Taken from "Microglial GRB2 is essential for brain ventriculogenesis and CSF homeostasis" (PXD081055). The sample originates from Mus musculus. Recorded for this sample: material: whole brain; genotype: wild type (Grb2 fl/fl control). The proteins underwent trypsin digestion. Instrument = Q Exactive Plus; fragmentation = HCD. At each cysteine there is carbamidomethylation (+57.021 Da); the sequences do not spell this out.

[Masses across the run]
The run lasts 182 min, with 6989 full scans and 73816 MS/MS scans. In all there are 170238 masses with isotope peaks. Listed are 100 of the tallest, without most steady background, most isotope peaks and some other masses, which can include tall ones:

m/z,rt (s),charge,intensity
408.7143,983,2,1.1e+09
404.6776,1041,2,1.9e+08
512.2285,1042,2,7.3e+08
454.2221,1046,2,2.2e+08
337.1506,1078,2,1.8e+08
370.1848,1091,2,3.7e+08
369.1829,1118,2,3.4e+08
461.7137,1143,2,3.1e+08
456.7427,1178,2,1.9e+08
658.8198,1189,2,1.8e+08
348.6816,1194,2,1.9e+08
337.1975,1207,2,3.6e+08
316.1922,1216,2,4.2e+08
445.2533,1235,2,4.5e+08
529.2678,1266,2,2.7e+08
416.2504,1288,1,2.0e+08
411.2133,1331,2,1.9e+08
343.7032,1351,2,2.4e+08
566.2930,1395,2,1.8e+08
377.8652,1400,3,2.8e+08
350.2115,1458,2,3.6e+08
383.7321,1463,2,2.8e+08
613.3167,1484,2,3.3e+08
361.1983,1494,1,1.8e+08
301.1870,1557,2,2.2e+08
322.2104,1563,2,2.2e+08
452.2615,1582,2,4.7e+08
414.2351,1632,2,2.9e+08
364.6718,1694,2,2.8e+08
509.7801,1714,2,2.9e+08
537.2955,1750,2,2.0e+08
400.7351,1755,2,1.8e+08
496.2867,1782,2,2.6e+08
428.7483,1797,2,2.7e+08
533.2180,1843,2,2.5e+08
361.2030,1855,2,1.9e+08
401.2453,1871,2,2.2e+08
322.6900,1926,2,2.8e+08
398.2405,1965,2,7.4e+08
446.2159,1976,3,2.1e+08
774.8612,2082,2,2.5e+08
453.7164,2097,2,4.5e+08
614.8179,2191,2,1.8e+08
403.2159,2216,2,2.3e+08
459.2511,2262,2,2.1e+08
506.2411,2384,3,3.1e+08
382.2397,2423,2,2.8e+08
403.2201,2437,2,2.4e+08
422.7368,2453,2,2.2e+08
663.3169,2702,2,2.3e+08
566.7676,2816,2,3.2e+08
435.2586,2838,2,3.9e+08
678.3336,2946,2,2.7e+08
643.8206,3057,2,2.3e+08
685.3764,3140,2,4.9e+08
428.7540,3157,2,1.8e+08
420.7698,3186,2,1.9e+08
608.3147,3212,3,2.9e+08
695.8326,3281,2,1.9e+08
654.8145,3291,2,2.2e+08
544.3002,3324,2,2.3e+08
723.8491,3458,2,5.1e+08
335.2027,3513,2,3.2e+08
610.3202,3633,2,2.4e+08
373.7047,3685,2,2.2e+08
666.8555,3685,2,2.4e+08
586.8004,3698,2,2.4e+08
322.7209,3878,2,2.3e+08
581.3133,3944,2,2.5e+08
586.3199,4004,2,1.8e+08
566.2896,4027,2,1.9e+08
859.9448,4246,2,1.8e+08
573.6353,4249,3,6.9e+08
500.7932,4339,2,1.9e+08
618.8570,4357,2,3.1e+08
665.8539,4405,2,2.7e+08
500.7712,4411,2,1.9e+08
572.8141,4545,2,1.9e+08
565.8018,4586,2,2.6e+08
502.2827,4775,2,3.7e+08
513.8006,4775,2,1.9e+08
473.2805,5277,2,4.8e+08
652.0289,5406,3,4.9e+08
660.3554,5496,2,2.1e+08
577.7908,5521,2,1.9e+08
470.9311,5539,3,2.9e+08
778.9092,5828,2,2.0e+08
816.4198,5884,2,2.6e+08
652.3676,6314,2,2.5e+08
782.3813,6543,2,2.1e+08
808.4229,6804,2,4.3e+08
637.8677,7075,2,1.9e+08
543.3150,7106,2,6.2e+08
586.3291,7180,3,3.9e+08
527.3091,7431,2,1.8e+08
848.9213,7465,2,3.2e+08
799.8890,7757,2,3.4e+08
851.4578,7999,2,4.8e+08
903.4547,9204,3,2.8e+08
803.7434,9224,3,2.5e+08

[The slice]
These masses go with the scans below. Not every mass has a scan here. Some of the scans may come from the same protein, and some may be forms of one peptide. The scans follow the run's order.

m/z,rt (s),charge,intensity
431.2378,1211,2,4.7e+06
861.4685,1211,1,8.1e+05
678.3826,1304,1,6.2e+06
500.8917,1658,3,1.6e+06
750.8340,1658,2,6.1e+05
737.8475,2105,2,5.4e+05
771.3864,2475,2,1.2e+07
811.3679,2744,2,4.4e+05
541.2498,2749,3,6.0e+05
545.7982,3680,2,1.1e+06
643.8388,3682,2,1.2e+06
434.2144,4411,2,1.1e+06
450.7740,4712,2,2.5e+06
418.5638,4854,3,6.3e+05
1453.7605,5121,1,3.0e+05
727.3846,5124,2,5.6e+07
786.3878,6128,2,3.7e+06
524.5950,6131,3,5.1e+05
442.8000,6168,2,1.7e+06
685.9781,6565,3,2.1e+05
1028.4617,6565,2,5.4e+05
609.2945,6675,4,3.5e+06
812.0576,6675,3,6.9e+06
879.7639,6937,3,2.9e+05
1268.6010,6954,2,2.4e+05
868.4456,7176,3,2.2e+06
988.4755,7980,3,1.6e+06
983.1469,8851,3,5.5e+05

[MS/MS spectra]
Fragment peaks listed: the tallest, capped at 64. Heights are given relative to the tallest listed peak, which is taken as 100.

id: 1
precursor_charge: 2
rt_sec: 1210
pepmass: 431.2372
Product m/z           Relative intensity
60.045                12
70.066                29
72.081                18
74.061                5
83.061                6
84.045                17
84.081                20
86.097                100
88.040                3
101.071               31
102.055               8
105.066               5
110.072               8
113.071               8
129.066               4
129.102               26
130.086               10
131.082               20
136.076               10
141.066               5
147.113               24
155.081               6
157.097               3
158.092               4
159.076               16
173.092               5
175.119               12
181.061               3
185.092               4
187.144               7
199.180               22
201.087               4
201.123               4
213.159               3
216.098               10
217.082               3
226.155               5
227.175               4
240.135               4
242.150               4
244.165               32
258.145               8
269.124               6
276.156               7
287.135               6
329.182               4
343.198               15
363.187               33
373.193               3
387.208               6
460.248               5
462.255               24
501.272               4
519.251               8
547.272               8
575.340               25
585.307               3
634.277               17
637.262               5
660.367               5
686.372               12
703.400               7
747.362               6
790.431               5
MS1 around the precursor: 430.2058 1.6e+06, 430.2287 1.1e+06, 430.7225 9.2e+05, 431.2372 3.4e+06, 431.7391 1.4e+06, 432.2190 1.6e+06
Peptide call: ASQLVSEK - confident
Protein: Endophilin-A2 (Sh3gl1, Q62419)
Identified fragments:
Imm-S: 60.045
Imm-V: 72.081
Imm-E-H2O: 84.045
Imm-K-NH3: 84.081
Imm-L/I: 86.097
Imm-Q: 101.071
Imm-E: 102.055
y1-H2O: 129.102
y1-NH3: 130.086
a2: 131.082
b2-H2O: 141.066
y1: 147.113
b2: 159.076
int LV: 213.159
int SQ: 216.098
int SE: 217.082
int QL: 242.150
y2-H2O: 258.145
b3-H2O: 269.124
y2: 276.156
b3: 287.135
int SQL: 329.182
y6-H2O²⁺: 343.198
y3: 363.187
y7-NH3²⁺: 387.208
y4: 462.255
y5: 575.340
y6-NH3: 686.372
y6: 703.400
y7: 790.431

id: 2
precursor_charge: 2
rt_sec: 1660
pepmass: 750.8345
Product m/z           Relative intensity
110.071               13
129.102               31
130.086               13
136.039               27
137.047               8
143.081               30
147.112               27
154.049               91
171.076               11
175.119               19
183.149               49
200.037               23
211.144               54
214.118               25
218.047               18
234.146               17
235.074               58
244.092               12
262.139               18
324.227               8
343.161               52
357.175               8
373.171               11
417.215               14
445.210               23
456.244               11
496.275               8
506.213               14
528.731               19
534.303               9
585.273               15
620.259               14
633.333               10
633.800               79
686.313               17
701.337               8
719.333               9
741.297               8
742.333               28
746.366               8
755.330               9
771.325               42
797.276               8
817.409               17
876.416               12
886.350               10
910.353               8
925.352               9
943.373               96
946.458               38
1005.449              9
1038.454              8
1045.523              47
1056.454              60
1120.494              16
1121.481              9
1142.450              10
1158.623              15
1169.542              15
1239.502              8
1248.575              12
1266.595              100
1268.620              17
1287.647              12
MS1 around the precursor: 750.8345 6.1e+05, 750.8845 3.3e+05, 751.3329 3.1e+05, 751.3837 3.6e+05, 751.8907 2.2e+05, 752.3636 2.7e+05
Peptide call: SM(+15.99)PLIGDHQDEDK - confident
Protein: Synapsin-1 (Syn1, O88935)
Identified fragments:
Imm-H: 110.071
y1-H2O: 129.102
y1-NH3: 130.086
y1: 147.112
b2-CH4SO: 171.076
int PL-CO: 183.149
int PL: 211.144
b2: 235.074
int QD: 244.092
y2: 262.139
int PLI: 324.227
y3-H2O: 373.171
a4: 417.215
b4: 445.210
int PLIGD: 496.275
y9²⁺: 528.731
y10²⁺: 585.273
int PLIGDH: 633.333
y11²⁺: 633.800
y6: 771.325
y7: 886.350
y8: 943.373
y9-H2O: 1038.454
y9: 1056.454
y10: 1169.542
y11-H2O: 1248.575
y11: 1266.595

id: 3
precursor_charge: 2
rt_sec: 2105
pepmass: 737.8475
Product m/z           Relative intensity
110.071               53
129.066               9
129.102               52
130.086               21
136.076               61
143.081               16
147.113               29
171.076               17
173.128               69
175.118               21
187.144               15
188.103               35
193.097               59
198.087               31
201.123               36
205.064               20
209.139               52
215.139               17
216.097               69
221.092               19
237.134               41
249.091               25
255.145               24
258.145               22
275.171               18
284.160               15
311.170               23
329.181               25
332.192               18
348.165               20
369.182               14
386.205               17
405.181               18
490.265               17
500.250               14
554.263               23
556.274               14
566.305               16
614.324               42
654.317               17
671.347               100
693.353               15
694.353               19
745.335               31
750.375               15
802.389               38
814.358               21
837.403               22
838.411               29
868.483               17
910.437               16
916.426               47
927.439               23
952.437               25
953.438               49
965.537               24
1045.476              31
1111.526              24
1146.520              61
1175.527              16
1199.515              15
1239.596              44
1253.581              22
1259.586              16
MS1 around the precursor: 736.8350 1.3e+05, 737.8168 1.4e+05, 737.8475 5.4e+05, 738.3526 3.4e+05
Peptide call: NTLTENMGPNQQK - probable
Protein: E3 SUMO-protein ligase RanBP2 (Ranbp2, Q9ERU9)
Identified fragments:
y1-H2O: 129.102
y1-NH3: 130.086
y1: 147.113
a2: 188.103
b2-H2O: 198.087
b2: 216.097
y2-NH3: 258.145
y2: 275.171
b3-H2O: 311.170
b3: 329.181
y3-NH3: 386.205
y4-NH3: 500.250
y5: 614.324
y6-NH3: 654.317
y6: 671.347
y7: 802.389
y8: 916.426
y9: 1045.476
y10: 1146.520

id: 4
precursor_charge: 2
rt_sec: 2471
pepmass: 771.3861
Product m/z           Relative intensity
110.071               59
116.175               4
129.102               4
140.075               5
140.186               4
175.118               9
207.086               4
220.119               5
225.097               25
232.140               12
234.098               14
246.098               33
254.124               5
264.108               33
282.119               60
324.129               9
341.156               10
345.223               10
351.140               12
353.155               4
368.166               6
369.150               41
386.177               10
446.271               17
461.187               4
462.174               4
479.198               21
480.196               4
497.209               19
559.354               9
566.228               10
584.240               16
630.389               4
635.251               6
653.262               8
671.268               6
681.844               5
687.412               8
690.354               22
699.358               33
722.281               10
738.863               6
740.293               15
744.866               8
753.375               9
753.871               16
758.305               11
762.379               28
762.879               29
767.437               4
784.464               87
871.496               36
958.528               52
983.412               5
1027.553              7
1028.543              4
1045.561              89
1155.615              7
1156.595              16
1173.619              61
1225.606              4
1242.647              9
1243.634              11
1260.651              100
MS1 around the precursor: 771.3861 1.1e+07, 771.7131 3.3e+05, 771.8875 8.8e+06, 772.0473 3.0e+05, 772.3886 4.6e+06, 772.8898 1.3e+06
Peptide call: GSHSQSSSPGALTLGR - confident
Protein: Synapsin-1 (Syn1, O88935)
Identified fragments:
Imm-H: 110.071
y1: 175.118
int SH-H2O: 207.086
int SH: 225.097
y2: 232.140
a3: 254.124
b3-H2O: 264.108
b3: 282.119
a4: 341.156
y3: 345.223
b4-H2O: 351.140
int HSQ: 353.155
b4: 369.150
y4: 446.271
b5-H2O: 479.198
b5: 497.209
y5: 559.354
b6-H2O: 566.228
b6: 584.240
y6: 630.389
b7-H2O: 653.262
b7: 671.268
y7: 687.412
y14-H2O²⁺: 690.354
y14²⁺: 699.358
b8-H2O: 740.293
b8: 758.305
p-H2O²⁺: 762.379
p-H2O²⁺+i: 762.879
y8-NH3: 767.437
y8: 784.464
y9: 871.496
y10: 958.528
b11: 983.412
y11-H2O: 1027.553
y11: 1045.561
y12-H2O: 1155.615
y12-NH3: 1156.595
y12: 1173.619
y13-H2O: 1242.647
y13-NH3: 1243.634
y13: 1260.651

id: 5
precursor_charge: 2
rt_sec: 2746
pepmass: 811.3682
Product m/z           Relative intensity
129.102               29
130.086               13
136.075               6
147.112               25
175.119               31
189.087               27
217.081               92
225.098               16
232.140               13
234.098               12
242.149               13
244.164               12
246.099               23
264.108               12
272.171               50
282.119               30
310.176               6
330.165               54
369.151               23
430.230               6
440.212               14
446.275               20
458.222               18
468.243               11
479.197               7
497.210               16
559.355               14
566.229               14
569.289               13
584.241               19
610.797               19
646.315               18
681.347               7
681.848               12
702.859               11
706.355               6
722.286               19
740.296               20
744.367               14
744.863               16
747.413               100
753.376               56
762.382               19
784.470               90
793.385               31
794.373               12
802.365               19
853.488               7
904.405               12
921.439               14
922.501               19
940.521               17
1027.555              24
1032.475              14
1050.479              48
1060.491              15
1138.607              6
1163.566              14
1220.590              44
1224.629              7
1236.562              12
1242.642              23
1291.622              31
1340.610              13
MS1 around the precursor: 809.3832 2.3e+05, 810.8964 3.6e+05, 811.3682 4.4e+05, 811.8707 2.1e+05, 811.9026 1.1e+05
Relative to scan 4, this peptide measures about 79.96 Da heavier. The peaks in common include scan 4's b4, b5, b6, y1, y2, y4, y5 and y8. Shifted by that mass: that scan's y13 to 1340.610.
Peptide call: GSHSQSSS(+79.97)PGALTLGR - probable / GSHSQSS(+79.97)SPGALTLGR - unlikely
These differ only in where the modification sits.
Protein: Synapsin-1 (Syn1, O88935)
Identified fragments, assuming the first:
y1: 175.119
y2: 232.140
int GAL: 242.149
b3-H2O: 264.108
b3: 282.119
b4: 369.151
y4: 446.275
b5-H2O: 479.197
b5: 497.210
y5: 559.355
b6-H2O: 566.229
b6: 584.241
b8-H3PO4: 740.296
p-H3PO4²⁺: 762.382
y8: 784.470
p-H2O²⁺: 802.365
y9-H3PO4: 853.488
y10-H3PO4: 940.521
y11-H3PO4: 1027.555
y12-NH3: 1236.562
y13-H3PO4: 1242.642
y13: 1340.610

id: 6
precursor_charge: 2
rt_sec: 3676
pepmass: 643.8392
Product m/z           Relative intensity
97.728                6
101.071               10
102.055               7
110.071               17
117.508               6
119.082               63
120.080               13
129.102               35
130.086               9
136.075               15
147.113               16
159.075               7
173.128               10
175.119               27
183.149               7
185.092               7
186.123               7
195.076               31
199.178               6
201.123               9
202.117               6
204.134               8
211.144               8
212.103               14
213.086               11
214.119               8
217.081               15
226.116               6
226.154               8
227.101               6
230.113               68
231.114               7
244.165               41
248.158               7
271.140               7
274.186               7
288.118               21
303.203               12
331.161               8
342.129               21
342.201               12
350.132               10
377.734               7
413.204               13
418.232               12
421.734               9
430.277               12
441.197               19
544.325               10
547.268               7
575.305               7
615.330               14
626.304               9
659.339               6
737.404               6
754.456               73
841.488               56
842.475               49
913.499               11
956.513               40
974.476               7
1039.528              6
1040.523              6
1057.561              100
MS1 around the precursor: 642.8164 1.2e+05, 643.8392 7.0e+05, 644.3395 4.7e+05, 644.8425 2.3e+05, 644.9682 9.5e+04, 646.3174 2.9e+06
Peptide call: TQTDSPLNGVVR - confident
Protein: Vascular cell adhesion protein 1 (Vcam1, P29533)
Identified fragments:
Imm-Q: 101.071
y1: 175.119
int PL-CO: 183.149
int SP: 185.092
a2: 202.117
int PL: 211.144
b2-H2O: 212.103
b2-NH3: 213.086
int TD: 217.081
b2: 230.113
b2+i: 231.114
int NGV: 271.140
y2: 274.186
b3: 331.161
y7²⁺: 377.734
int DSPL: 413.204
y4: 430.277
y5: 544.325
y7: 754.456
y8: 841.488
y9: 956.513
y10: 1057.561

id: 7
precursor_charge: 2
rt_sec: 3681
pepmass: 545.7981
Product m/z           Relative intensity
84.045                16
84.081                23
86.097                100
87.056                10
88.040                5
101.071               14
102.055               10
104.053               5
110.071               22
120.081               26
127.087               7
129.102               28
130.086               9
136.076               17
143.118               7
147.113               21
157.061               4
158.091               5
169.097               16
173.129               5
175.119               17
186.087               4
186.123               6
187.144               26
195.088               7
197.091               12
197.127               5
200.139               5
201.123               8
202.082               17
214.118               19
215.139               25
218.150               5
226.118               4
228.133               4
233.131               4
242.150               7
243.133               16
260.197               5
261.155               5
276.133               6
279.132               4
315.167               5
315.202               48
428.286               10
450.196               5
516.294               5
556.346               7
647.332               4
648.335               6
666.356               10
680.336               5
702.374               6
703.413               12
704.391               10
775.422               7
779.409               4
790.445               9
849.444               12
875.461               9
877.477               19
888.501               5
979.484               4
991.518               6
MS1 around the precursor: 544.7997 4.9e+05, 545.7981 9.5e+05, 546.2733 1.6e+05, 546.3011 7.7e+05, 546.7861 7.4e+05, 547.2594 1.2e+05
Peptide call: VNSSFQLPAK - confident
Protein: Phosphatidylinositol 4,5-bisphosphate 5-phosphatase A (Inpp5j, P59644)
Identified fragments:
Imm-Q-NH3: 84.045
Imm-K-NH3: 84.081
Imm-L/I: 86.097
Imm-N: 87.056
Imm-Q: 101.071
Imm-F: 120.081
y1-H2O: 129.102
y1-NH3: 130.086
y1: 147.113
int PA: 169.097
a2: 186.123
b2-NH3: 197.091
y2-H2O: 200.139
y2-NH3: 201.123
int NS: 202.082
b2: 214.118
y2: 218.150
int QL: 242.150
int FQ: 276.133
y3: 315.202
y4: 428.286
int SSFQ: 450.196
y5: 556.346
y6: 703.413
y7: 790.445
y8: 877.477
y9: 991.518

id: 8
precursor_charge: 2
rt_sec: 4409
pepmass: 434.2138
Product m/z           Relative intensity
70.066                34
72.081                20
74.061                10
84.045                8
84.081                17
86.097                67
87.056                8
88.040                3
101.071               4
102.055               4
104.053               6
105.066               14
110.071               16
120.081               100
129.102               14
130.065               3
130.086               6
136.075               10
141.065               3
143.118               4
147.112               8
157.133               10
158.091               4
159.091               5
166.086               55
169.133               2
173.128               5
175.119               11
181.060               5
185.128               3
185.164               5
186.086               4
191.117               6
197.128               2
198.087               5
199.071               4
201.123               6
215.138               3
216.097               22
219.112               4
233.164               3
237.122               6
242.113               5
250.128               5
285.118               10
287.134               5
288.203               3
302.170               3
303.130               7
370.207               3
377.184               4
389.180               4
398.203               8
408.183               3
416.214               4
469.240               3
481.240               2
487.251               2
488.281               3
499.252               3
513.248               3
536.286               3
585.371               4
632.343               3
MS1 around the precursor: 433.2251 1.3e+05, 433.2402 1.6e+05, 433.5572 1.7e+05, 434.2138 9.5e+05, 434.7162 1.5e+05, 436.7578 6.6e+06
Peptide call: SQSLTNAF - confident
Protein: Synapsin-1 (Syn1, O88935) (or a close relative)
Identified fragments:
Imm-T: 74.061
Imm-Q-NH3: 84.045
Imm-L/I: 86.097
Imm-N: 87.056
Imm-Q: 101.071
Imm-F: 120.081
int NA-CO: 158.091
y1: 166.086
int SL-CO: 173.128
int NA: 186.086
int LT-H2O: 197.128
b2-H2O: 198.087
b2-NH3: 199.071
int SL: 201.123
int LT: 215.138
b2: 216.097
y2-H2O: 219.112
y2: 237.122
b3-H2O: 285.118
int TNA: 287.134
int SLT: 302.170
b3: 303.130
b4-H2O: 398.203
b4: 416.214
b5-H2O: 499.252

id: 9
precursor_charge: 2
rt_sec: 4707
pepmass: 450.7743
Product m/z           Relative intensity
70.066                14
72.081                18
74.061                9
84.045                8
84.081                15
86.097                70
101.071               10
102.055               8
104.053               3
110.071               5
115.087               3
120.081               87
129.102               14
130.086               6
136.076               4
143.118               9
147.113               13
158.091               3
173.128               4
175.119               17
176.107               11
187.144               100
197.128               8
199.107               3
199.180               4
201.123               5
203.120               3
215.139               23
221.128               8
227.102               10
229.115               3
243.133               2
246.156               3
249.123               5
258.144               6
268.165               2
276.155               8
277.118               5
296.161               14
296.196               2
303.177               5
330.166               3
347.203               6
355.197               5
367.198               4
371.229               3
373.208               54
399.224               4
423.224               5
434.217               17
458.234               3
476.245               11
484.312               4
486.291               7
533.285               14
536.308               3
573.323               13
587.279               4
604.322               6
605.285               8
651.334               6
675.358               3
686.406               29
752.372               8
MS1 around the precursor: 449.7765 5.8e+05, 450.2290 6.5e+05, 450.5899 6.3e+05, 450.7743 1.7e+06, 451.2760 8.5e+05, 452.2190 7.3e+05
Peptide call: TLLSLPEK - confident
Protein: Cell cycle and apoptosis regulator protein 2 (Ccar2, Q8VDP4)
Identified fragments:
Imm-P: 70.066
a1: 74.061
Imm-E-H2O: 84.045
Imm-K-NH3: 84.081
Imm-L/I: 86.097
Imm-E: 102.055
y1-H2O: 129.102
y1-NH3: 130.086
y1: 147.113
int LS-CO: 173.128
a2: 187.144
b2-H2O: 197.128
int PE-CO: 199.107
int LS: 201.123
b2: 215.139
int PE: 227.102
y2-H2O: 258.144
y2: 276.155
y3-H2O: 355.197
y3: 373.208
y4: 486.291
y5: 573.323
y6: 686.406
Probably co-isolated: LKELIFEETAR/3 at m/z 450.25, with y1 175.119, y2 246.156, y3 347.203, b3 371.229, y4 476.245, b4 484.312, y5 605.285

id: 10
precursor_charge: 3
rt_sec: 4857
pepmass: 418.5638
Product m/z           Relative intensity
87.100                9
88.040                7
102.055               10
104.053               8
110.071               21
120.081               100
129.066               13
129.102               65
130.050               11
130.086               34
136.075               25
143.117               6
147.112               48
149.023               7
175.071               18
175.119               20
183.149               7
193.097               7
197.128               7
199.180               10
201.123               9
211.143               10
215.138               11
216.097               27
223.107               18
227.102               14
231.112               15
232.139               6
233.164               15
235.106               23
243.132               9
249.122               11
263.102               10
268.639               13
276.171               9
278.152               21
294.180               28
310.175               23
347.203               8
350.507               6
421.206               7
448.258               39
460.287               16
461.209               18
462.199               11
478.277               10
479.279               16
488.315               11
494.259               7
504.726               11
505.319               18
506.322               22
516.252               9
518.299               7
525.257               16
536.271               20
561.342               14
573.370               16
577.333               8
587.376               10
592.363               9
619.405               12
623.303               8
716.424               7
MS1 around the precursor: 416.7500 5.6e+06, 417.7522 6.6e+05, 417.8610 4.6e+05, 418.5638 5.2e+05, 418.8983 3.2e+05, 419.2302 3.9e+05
Peptide call: FKIEISPEYK - confident
Protein: Vascular cell adhesion protein 1 (Vcam1, P29533)
Identified fragments:
Imm-E: 102.055
Imm-F: 120.081
y1-H2O: 129.102
y1-NH3: 130.086
Imm-Y: 136.075
y1: 147.112
y4²⁺: 268.639
b2: 276.171
y2: 310.175
y3-H2O: 421.206
b4: 518.299
y4: 536.271
y5: 623.303

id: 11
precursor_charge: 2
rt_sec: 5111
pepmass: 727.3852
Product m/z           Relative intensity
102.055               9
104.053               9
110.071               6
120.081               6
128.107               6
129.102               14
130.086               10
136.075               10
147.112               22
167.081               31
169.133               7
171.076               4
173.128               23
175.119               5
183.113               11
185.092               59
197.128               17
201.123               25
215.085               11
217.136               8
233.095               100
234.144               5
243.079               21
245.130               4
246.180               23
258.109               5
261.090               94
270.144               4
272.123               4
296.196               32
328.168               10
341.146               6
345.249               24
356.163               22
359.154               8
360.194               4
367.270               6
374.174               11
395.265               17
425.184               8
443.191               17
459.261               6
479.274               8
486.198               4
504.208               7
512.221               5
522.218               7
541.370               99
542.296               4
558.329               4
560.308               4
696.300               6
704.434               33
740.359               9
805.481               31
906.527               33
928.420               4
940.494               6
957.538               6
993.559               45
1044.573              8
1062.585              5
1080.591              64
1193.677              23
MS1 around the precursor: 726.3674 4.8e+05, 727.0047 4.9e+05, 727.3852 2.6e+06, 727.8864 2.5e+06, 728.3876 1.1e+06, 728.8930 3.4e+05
Peptide call: EMLSSTTYPVVVK - confident
Protein: Synapsin-1 (Syn1, O88935)
Identified fragments:
a1: 102.055
Imm-M: 104.053
y1-H2O: 129.102
y1-NH3: 130.086
Imm-Y: 136.075
y1: 147.112
int PV-CO: 169.133
int LS-CO: 173.128
int LS-H2O: 183.113
int PV: 197.128
int LS: 201.123
int ML-CO: 217.136
a2: 233.095
b2-H2O: 243.079
int ML: 245.130
y2: 246.180
b2: 261.090
int PVV: 296.196
y3: 345.249
b3-H2O: 356.163
b3: 374.174
int PVVV: 395.265
b4-H2O: 443.191
int YPVV: 459.261
y5: 541.370
y6: 704.434
y7: 805.481
y8: 906.527
y9: 993.559
y10-H2O: 1062.585
y10: 1080.591
y11: 1193.677

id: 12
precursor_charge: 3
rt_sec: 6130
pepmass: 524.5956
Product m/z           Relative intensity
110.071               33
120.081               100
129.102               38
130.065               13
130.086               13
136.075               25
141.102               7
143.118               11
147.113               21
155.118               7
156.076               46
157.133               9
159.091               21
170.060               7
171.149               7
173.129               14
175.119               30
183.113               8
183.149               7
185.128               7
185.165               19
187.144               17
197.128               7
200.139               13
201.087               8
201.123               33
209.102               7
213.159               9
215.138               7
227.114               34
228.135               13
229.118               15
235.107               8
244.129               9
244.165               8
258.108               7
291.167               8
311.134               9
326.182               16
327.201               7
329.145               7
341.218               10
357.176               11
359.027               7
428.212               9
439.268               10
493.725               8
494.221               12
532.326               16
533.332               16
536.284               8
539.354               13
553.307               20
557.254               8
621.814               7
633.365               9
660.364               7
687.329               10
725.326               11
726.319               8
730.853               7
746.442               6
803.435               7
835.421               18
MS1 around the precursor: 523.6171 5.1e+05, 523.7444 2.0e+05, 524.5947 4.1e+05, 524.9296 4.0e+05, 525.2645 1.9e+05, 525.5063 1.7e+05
Peptide call: VEQAEFSDLNLVAH - confident
Protein: Synapsin-1 (Syn1, O88935)
Identified fragments:
Imm-H: 110.071
Imm-F: 120.081
y1: 156.076
a2: 201.123
y2-H2O: 209.102
y2: 227.114
b2: 229.118
int EQA-H2O: 311.134
y3: 326.182
int NLV: 327.201
int EQA: 329.145
int LNL: 341.218
b3: 357.176
b4: 428.212
y4: 439.268
y5-NH3: 536.284
y5: 553.307
b5: 557.254

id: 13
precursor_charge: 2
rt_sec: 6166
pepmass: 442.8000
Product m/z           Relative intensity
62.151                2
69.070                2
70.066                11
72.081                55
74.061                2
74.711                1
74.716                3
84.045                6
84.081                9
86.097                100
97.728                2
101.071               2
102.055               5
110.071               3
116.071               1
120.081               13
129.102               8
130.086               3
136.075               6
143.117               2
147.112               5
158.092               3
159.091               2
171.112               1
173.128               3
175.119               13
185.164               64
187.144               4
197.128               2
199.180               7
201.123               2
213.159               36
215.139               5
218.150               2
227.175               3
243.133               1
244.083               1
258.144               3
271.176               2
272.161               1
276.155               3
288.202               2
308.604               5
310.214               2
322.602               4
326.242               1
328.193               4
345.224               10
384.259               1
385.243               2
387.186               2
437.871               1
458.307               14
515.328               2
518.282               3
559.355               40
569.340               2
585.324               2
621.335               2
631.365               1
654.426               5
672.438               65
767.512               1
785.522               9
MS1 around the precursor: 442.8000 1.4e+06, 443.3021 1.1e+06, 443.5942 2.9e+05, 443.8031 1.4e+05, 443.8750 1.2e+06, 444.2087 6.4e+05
Peptide call: VLLTLGIR - confident
Protein: Cell cycle and apoptosis regulator protein 2 (Ccar2, Q8VDP4)
Identified fragments:
Imm-V: 72.081
Imm-T: 74.061
Imm-L/I: 86.097
int LG-CO: 143.117
y1-NH3: 158.092
int LG: 171.112
y1: 175.119
a2: 185.164
int LT-CO: 187.144
int LT-H2O: 197.128
int LL-CO: 199.180
b2: 213.159
int LT: 215.139
int LL: 227.175
y2-NH3: 271.176
int TLG: 272.161
y2: 288.202
b3: 326.242
y3: 345.224
y7-H2O²⁺: 384.259
int LTLG: 385.243
y4: 458.307
y5: 559.355
y6-H2O: 654.426
y6: 672.438
y7-H2O: 767.512
y7: 785.522

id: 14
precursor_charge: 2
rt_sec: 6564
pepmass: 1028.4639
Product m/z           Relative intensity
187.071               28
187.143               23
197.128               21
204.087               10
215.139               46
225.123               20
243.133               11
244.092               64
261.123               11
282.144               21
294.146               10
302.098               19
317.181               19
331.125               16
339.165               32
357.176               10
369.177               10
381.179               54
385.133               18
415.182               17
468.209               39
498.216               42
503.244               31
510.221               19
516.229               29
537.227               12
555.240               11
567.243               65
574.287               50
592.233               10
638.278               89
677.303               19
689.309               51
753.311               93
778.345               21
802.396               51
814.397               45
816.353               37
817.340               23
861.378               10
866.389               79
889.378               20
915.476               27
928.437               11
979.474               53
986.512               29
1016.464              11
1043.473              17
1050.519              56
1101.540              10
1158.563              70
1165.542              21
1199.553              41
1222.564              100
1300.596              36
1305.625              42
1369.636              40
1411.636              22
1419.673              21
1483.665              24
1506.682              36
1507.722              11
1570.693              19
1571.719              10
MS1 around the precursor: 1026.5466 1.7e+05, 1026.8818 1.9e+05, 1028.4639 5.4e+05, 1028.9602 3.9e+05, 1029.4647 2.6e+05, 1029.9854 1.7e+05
Peptide call: ELGGESNFGDALLDAGESM(+15.99)K - confident
Protein: Endophilin-A2 (Sh3gl1, Q62419)
Identified fragments:
int GE: 187.071
a2: 215.139
b2-H2O: 225.123
b2: 243.133
int GGE: 244.092
b3-H2O: 282.144
y2: 294.146
y3-CH4SO: 317.181
int ESN: 331.125
b4-H2O: 339.165
b4: 357.176
y3: 381.179
b5-H2O: 468.209
y5-CH4SO: 503.244
y4: 510.221
b6-H2O: 555.240
y5: 567.243
y6: 638.278
y7-CH4SO: 689.309
y7: 753.311
y8-CH4SO: 802.396
b8-H2O: 816.353
b8-NH3: 817.340
y8: 866.389
y9-CH4SO: 915.476
y9: 979.474
y10-CH4SO: 986.512
y10: 1050.519
y11-CH4SO: 1101.540
y12-CH4SO: 1158.563
y11: 1165.542
y12: 1222.564
y13-CH4SO: 1305.625
y13: 1369.636
y14-CH4SO: 1419.673
y14: 1483.665
y15: 1570.693

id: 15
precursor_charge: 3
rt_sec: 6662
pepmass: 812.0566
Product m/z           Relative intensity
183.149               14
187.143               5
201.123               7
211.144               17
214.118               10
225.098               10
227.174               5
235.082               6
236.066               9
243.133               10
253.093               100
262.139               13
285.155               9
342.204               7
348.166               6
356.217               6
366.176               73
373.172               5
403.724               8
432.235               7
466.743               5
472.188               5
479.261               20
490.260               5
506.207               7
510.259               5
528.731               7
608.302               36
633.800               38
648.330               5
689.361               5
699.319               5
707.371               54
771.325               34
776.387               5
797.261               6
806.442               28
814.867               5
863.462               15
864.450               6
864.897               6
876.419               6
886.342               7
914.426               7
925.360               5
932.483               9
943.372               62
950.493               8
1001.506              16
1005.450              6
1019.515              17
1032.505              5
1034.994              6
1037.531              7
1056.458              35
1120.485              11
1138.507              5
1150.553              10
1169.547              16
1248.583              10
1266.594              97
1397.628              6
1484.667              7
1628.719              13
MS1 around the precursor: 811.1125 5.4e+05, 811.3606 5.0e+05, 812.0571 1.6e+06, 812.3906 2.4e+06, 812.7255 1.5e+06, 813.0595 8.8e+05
Against scan 2, the neutral mass is about 933.49 Da heavier. Shared peaks include that scan's y2, y6, y8, y9, y9²⁺, y10, y11 and y11²⁺.
Peptide call: DHIIEVVGSSMPLIGDHQDEDK - confident
Protein: Synapsin-1 (Syn1, O88935)
Identified fragments:
int PL-CO: 183.149
int PL: 211.144
a2: 225.098
int II: 227.174
b2-H2O: 235.082
int IE: 243.133
b2: 253.093
y2: 262.139
int IEV: 342.204
b3-H2O: 348.166
int IIE: 356.217
b3: 366.176
y3-H2O: 373.172
b7²⁺: 403.724
b8²⁺: 432.235
b9-H2O²⁺: 466.743
y8²⁺: 472.188
b4: 479.261
y4: 506.207
b10-H2O²⁺: 510.259
y9²⁺: 528.731
b5: 608.302
y11²⁺: 633.800
b6-H2O: 689.361
y12²⁺: 699.319
b6: 707.371
y6: 771.325
b7: 806.442
y15²⁺: 814.867
b8: 863.462
y8-H2O: 925.360
b9-H2O: 932.483
y8: 943.372
b9: 950.493
b10-H2O: 1019.515
y19²⁺: 1034.994
b10: 1037.531
y9: 1056.458
b11-H2O: 1150.553
y10: 1169.547
y11-H2O: 1248.583
y11: 1266.594
y12: 1397.628
y13: 1484.667
y15: 1628.719

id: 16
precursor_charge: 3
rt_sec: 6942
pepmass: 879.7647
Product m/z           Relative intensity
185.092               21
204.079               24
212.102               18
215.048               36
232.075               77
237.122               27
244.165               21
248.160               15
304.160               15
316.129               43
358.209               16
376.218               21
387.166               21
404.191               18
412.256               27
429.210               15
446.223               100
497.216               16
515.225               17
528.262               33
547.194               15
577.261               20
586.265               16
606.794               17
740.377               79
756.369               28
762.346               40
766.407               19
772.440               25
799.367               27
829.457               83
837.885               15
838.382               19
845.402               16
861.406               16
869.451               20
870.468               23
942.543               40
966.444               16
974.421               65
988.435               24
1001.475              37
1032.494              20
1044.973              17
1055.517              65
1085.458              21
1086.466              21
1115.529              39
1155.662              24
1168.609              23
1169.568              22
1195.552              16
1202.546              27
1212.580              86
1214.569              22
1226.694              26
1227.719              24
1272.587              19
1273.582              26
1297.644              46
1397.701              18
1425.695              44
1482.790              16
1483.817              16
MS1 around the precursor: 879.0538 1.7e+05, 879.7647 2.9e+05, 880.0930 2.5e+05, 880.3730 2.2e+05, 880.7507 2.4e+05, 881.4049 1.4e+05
Peptide call: PREPFELGELEQPNGGFPCAPAPK - probable
Protein: Endophilin-A2 (Sh3gl1, Q62419)
Identified fragments:
y2: 244.165
y4: 412.256
int PCAPA: 497.216
b9²⁺: 528.262
y12²⁺: 606.794
y7: 740.377
b6: 756.369
b7: 869.451
b9: 1055.517
y11: 1115.529
b10: 1168.609
y12-NH3: 1195.552
y12: 1212.580
b11: 1297.644
a12: 1397.701
b12: 1425.695

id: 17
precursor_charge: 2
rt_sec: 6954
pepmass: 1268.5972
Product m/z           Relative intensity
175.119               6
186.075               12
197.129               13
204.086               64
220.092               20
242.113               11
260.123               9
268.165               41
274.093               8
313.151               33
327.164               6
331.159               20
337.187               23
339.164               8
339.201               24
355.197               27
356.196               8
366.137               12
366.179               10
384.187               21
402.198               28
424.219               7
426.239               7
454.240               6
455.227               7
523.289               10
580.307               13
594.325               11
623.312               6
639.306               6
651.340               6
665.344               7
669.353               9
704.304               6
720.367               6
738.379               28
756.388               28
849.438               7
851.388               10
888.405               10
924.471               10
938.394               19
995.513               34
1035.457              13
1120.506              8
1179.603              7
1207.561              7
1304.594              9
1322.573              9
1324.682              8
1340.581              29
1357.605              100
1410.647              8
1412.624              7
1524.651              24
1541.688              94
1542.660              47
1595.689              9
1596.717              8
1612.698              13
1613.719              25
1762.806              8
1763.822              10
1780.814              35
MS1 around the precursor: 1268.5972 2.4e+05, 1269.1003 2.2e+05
Peptide call: ASTAAPVASPAAPSPGSSGGGGFFSSLSN - probable
Protein: Synapsin-1 (Syn1, O88935)
Identified fragments:
int PV: 197.129
y2: 220.092
b3-H2O: 242.113
b3: 260.123
int APV: 268.165
b4-H2O: 313.151
int ASPA: 327.164
b4: 331.159
int PAAP: 337.187
int PSPG: 339.164
int AAPV: 339.201
int PVAS: 355.197
b5-H2O: 384.187
b5: 402.198
int PAAPS: 424.219
int PVASPA: 523.289
b7-H2O: 580.307
b8-H2O: 651.340
b8: 669.353
b9-H2O: 738.379
b9: 756.388
b11: 924.471
b12: 995.513
b14: 1179.603
y15-NH3: 1340.581
y15: 1357.605
y17-NH3: 1524.651
y17: 1541.688
y18-NH3: 1595.689
y18: 1612.698
y20-H2O: 1762.806
y20-H2O+i: 1763.822
y20: 1780.814

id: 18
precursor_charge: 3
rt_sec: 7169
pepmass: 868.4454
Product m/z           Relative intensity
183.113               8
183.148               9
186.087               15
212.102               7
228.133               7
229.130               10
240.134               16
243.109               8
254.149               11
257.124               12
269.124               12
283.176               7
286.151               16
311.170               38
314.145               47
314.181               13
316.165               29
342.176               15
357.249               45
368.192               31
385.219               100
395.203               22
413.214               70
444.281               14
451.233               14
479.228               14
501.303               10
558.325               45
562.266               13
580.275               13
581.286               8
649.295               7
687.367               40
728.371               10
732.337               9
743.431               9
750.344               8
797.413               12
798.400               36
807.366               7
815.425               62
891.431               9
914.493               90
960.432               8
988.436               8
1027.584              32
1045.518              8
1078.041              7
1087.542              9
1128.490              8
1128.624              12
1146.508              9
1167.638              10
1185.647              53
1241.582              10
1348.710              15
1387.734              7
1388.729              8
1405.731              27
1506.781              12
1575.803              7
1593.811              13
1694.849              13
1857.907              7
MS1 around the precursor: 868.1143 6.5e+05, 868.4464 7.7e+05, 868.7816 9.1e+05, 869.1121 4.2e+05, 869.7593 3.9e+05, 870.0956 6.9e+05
Peptide call: unassigned

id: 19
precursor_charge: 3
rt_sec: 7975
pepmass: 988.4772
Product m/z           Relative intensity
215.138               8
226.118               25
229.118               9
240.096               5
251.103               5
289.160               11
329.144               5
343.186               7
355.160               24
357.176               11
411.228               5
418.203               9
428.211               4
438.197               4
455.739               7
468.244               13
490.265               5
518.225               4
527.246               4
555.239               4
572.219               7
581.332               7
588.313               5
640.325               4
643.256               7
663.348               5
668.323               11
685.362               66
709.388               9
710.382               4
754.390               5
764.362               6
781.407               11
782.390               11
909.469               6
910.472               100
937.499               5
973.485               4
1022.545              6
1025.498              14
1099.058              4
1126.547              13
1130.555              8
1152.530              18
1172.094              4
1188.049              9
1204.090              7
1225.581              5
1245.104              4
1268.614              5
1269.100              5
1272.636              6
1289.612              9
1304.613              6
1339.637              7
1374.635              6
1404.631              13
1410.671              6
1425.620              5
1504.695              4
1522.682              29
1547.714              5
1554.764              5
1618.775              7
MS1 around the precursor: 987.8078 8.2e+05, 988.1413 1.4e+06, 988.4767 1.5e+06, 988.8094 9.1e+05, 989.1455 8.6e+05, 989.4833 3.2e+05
Compared with scan 12, this peptide measures about 1391.64 Da heavier. The peaks in common include that scan's b2, b3 and b4. Moved by the same mass: that scan's y1 to 1547.714 (y14 here), y2 to 1618.775 (y15 here).
Peptide call: VEQAEFSDLNLVAHANGGFSVDM(+15.99)EVLR - probable
Protein: Synapsin-1 (Syn1, O88935)
Identified fragments:
b2: 229.118
b3: 357.176
b4: 428.211
y5: 663.348
y21²⁺: 1130.555
y22-CH4SO²⁺: 1172.094
y22²⁺: 1204.090
y11: 1225.581
y23²⁺: 1268.614
y12: 1339.637
y13: 1410.671
y14: 1547.714
y15-CH4SO: 1554.764
y15: 1618.775

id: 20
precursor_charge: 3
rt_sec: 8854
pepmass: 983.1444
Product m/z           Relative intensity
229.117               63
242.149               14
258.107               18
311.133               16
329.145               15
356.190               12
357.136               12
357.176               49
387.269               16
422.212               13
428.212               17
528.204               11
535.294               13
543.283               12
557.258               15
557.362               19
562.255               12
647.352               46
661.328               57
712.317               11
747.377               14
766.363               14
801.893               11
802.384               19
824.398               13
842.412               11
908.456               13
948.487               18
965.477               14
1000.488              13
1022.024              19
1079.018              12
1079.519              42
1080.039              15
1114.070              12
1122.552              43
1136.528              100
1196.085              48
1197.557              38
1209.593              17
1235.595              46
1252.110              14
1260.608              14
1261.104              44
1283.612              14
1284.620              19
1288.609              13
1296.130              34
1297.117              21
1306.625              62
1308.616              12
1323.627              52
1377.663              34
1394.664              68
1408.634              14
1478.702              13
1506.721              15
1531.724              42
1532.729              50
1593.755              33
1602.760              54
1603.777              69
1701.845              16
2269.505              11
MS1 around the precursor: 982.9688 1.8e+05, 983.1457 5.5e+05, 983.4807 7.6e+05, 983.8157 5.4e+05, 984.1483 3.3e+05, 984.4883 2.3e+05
Compared with scan 19, the neutral mass is about 16.00 Da lighter. Recurring here: scan 19's b2, b3 and b4. Moved by the same mass: scan 19's y5 to 647.352, y11 to 1209.593, y12 to 1323.627, y13 to 1394.664, y14 to 1531.724.
Peptide call: VEQAEFSDLNLVAHANGGFSVDMEVLR - confident
Protein: Synapsin-1 (Syn1, O88935)
Identified fragments:
b2: 229.117
int EQ: 258.107
int EQA-H2O: 311.133
int EQA: 329.145
b3: 357.176
y3: 387.269
b4: 428.212
b5: 557.258
y5: 647.352
y14²⁺: 766.363
y15²⁺: 801.893
y16-H2O²⁺: 842.412
y8: 948.487
b19²⁺: 1000.488
y21²⁺: 1122.552
y22²⁺: 1196.085
y11: 1209.593
y23-NH3²⁺: 1252.110
y23²⁺: 1260.608
y24²⁺: 1296.130
y12: 1323.627
y13: 1394.664
y14: 1531.724
y14+i: 1532.729
y15: 1602.760
y16: 1701.845

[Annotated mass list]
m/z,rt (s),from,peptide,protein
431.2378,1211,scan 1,ASQLVSEK,Sh3gl1
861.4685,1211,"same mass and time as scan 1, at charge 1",ASQLVSEK,Sh3gl1
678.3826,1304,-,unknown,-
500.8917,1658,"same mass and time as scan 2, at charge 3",SM(+15.99)PLIGDHQDEDK,Syn1
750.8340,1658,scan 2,SM(+15.99)PLIGDHQDEDK,Syn1
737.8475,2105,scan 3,NTLTENMGPNQQK,Ranbp2
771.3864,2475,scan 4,GSHSQSSSPGALTLGR,Syn1
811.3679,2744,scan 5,GSHSQSSS(+79.97)PGALTLGR (site uncertain),Syn1
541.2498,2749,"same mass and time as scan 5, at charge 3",GSHSQSSS(+79.97)PGALTLGR (site uncertain),Syn1
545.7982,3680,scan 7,VNSSFQLPAK,Inpp5j
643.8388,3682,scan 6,TQTDSPLNGVVR,Vcam1
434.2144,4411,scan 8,SQSLTNAF,Syn1 (or a close relative)
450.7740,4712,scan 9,TLLSLPEK,Ccar2
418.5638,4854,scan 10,FKIEISPEYK,Vcam1
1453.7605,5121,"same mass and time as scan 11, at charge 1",EMLSSTTYPVVVK,Syn1
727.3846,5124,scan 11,EMLSSTTYPVVVK,Syn1
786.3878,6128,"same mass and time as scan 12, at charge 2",VEQAEFSDLNLVAH,Syn1
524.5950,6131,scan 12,VEQAEFSDLNLVAH,Syn1
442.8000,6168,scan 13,VLLTLGIR,Ccar2
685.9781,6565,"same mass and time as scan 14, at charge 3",ELGGESNFGDALLDAGESM(+15.99)K,Sh3gl1
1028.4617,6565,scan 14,ELGGESNFGDALLDAGESM(+15.99)K,Sh3gl1
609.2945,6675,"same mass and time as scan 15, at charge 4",DHIIEVVGSSMPLIGDHQDEDK,Syn1
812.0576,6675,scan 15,DHIIEVVGSSMPLIGDHQDEDK,Syn1
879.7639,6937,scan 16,PREPFELGELEQPNGGFPCAPAPK,Sh3gl1
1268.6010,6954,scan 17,ASTAAPVASPAAPSPGSSGGGGFFSSLSN,Syn1
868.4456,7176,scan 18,unknown,-
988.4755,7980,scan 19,VEQAEFSDLNLVAHANGGFSVDM(+15.99)EVLR,Syn1
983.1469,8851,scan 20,VEQAEFSDLNLVAHANGGFSVDMEVLR,Syn1

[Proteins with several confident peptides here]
- Scans 1, 14 and 16: 3 peptides of Endophilin-A2 (Sh3gl1, Q62419). These scans cover residues 13-20, 103-122 and 259-282 of its 368 residues.
- Scans 2, 4, 5, 8, 11, 12, 15, 17, 19 and 20: 8 peptides of Synapsin-1 (Syn1, O88935). These scans cover residues 54-82, 143-169, 257-269, 382-403, 431-446 and 664-671 of its 706 residues. 1 of the peptides could also come from a close relative.
- Scans 6 and 10: 2 peptides of Vascular cell adhesion protein 1 (Vcam1, P29533). These scans cover residues 25-34 and 349-360 of its 739 residues.
- Scans 9 and 13: 2 peptides of Cell cycle and apoptosis regulator protein 2 (Ccar2, Q8VDP4). These scans cover residues 558-565 and 727-734 of its 922 residues.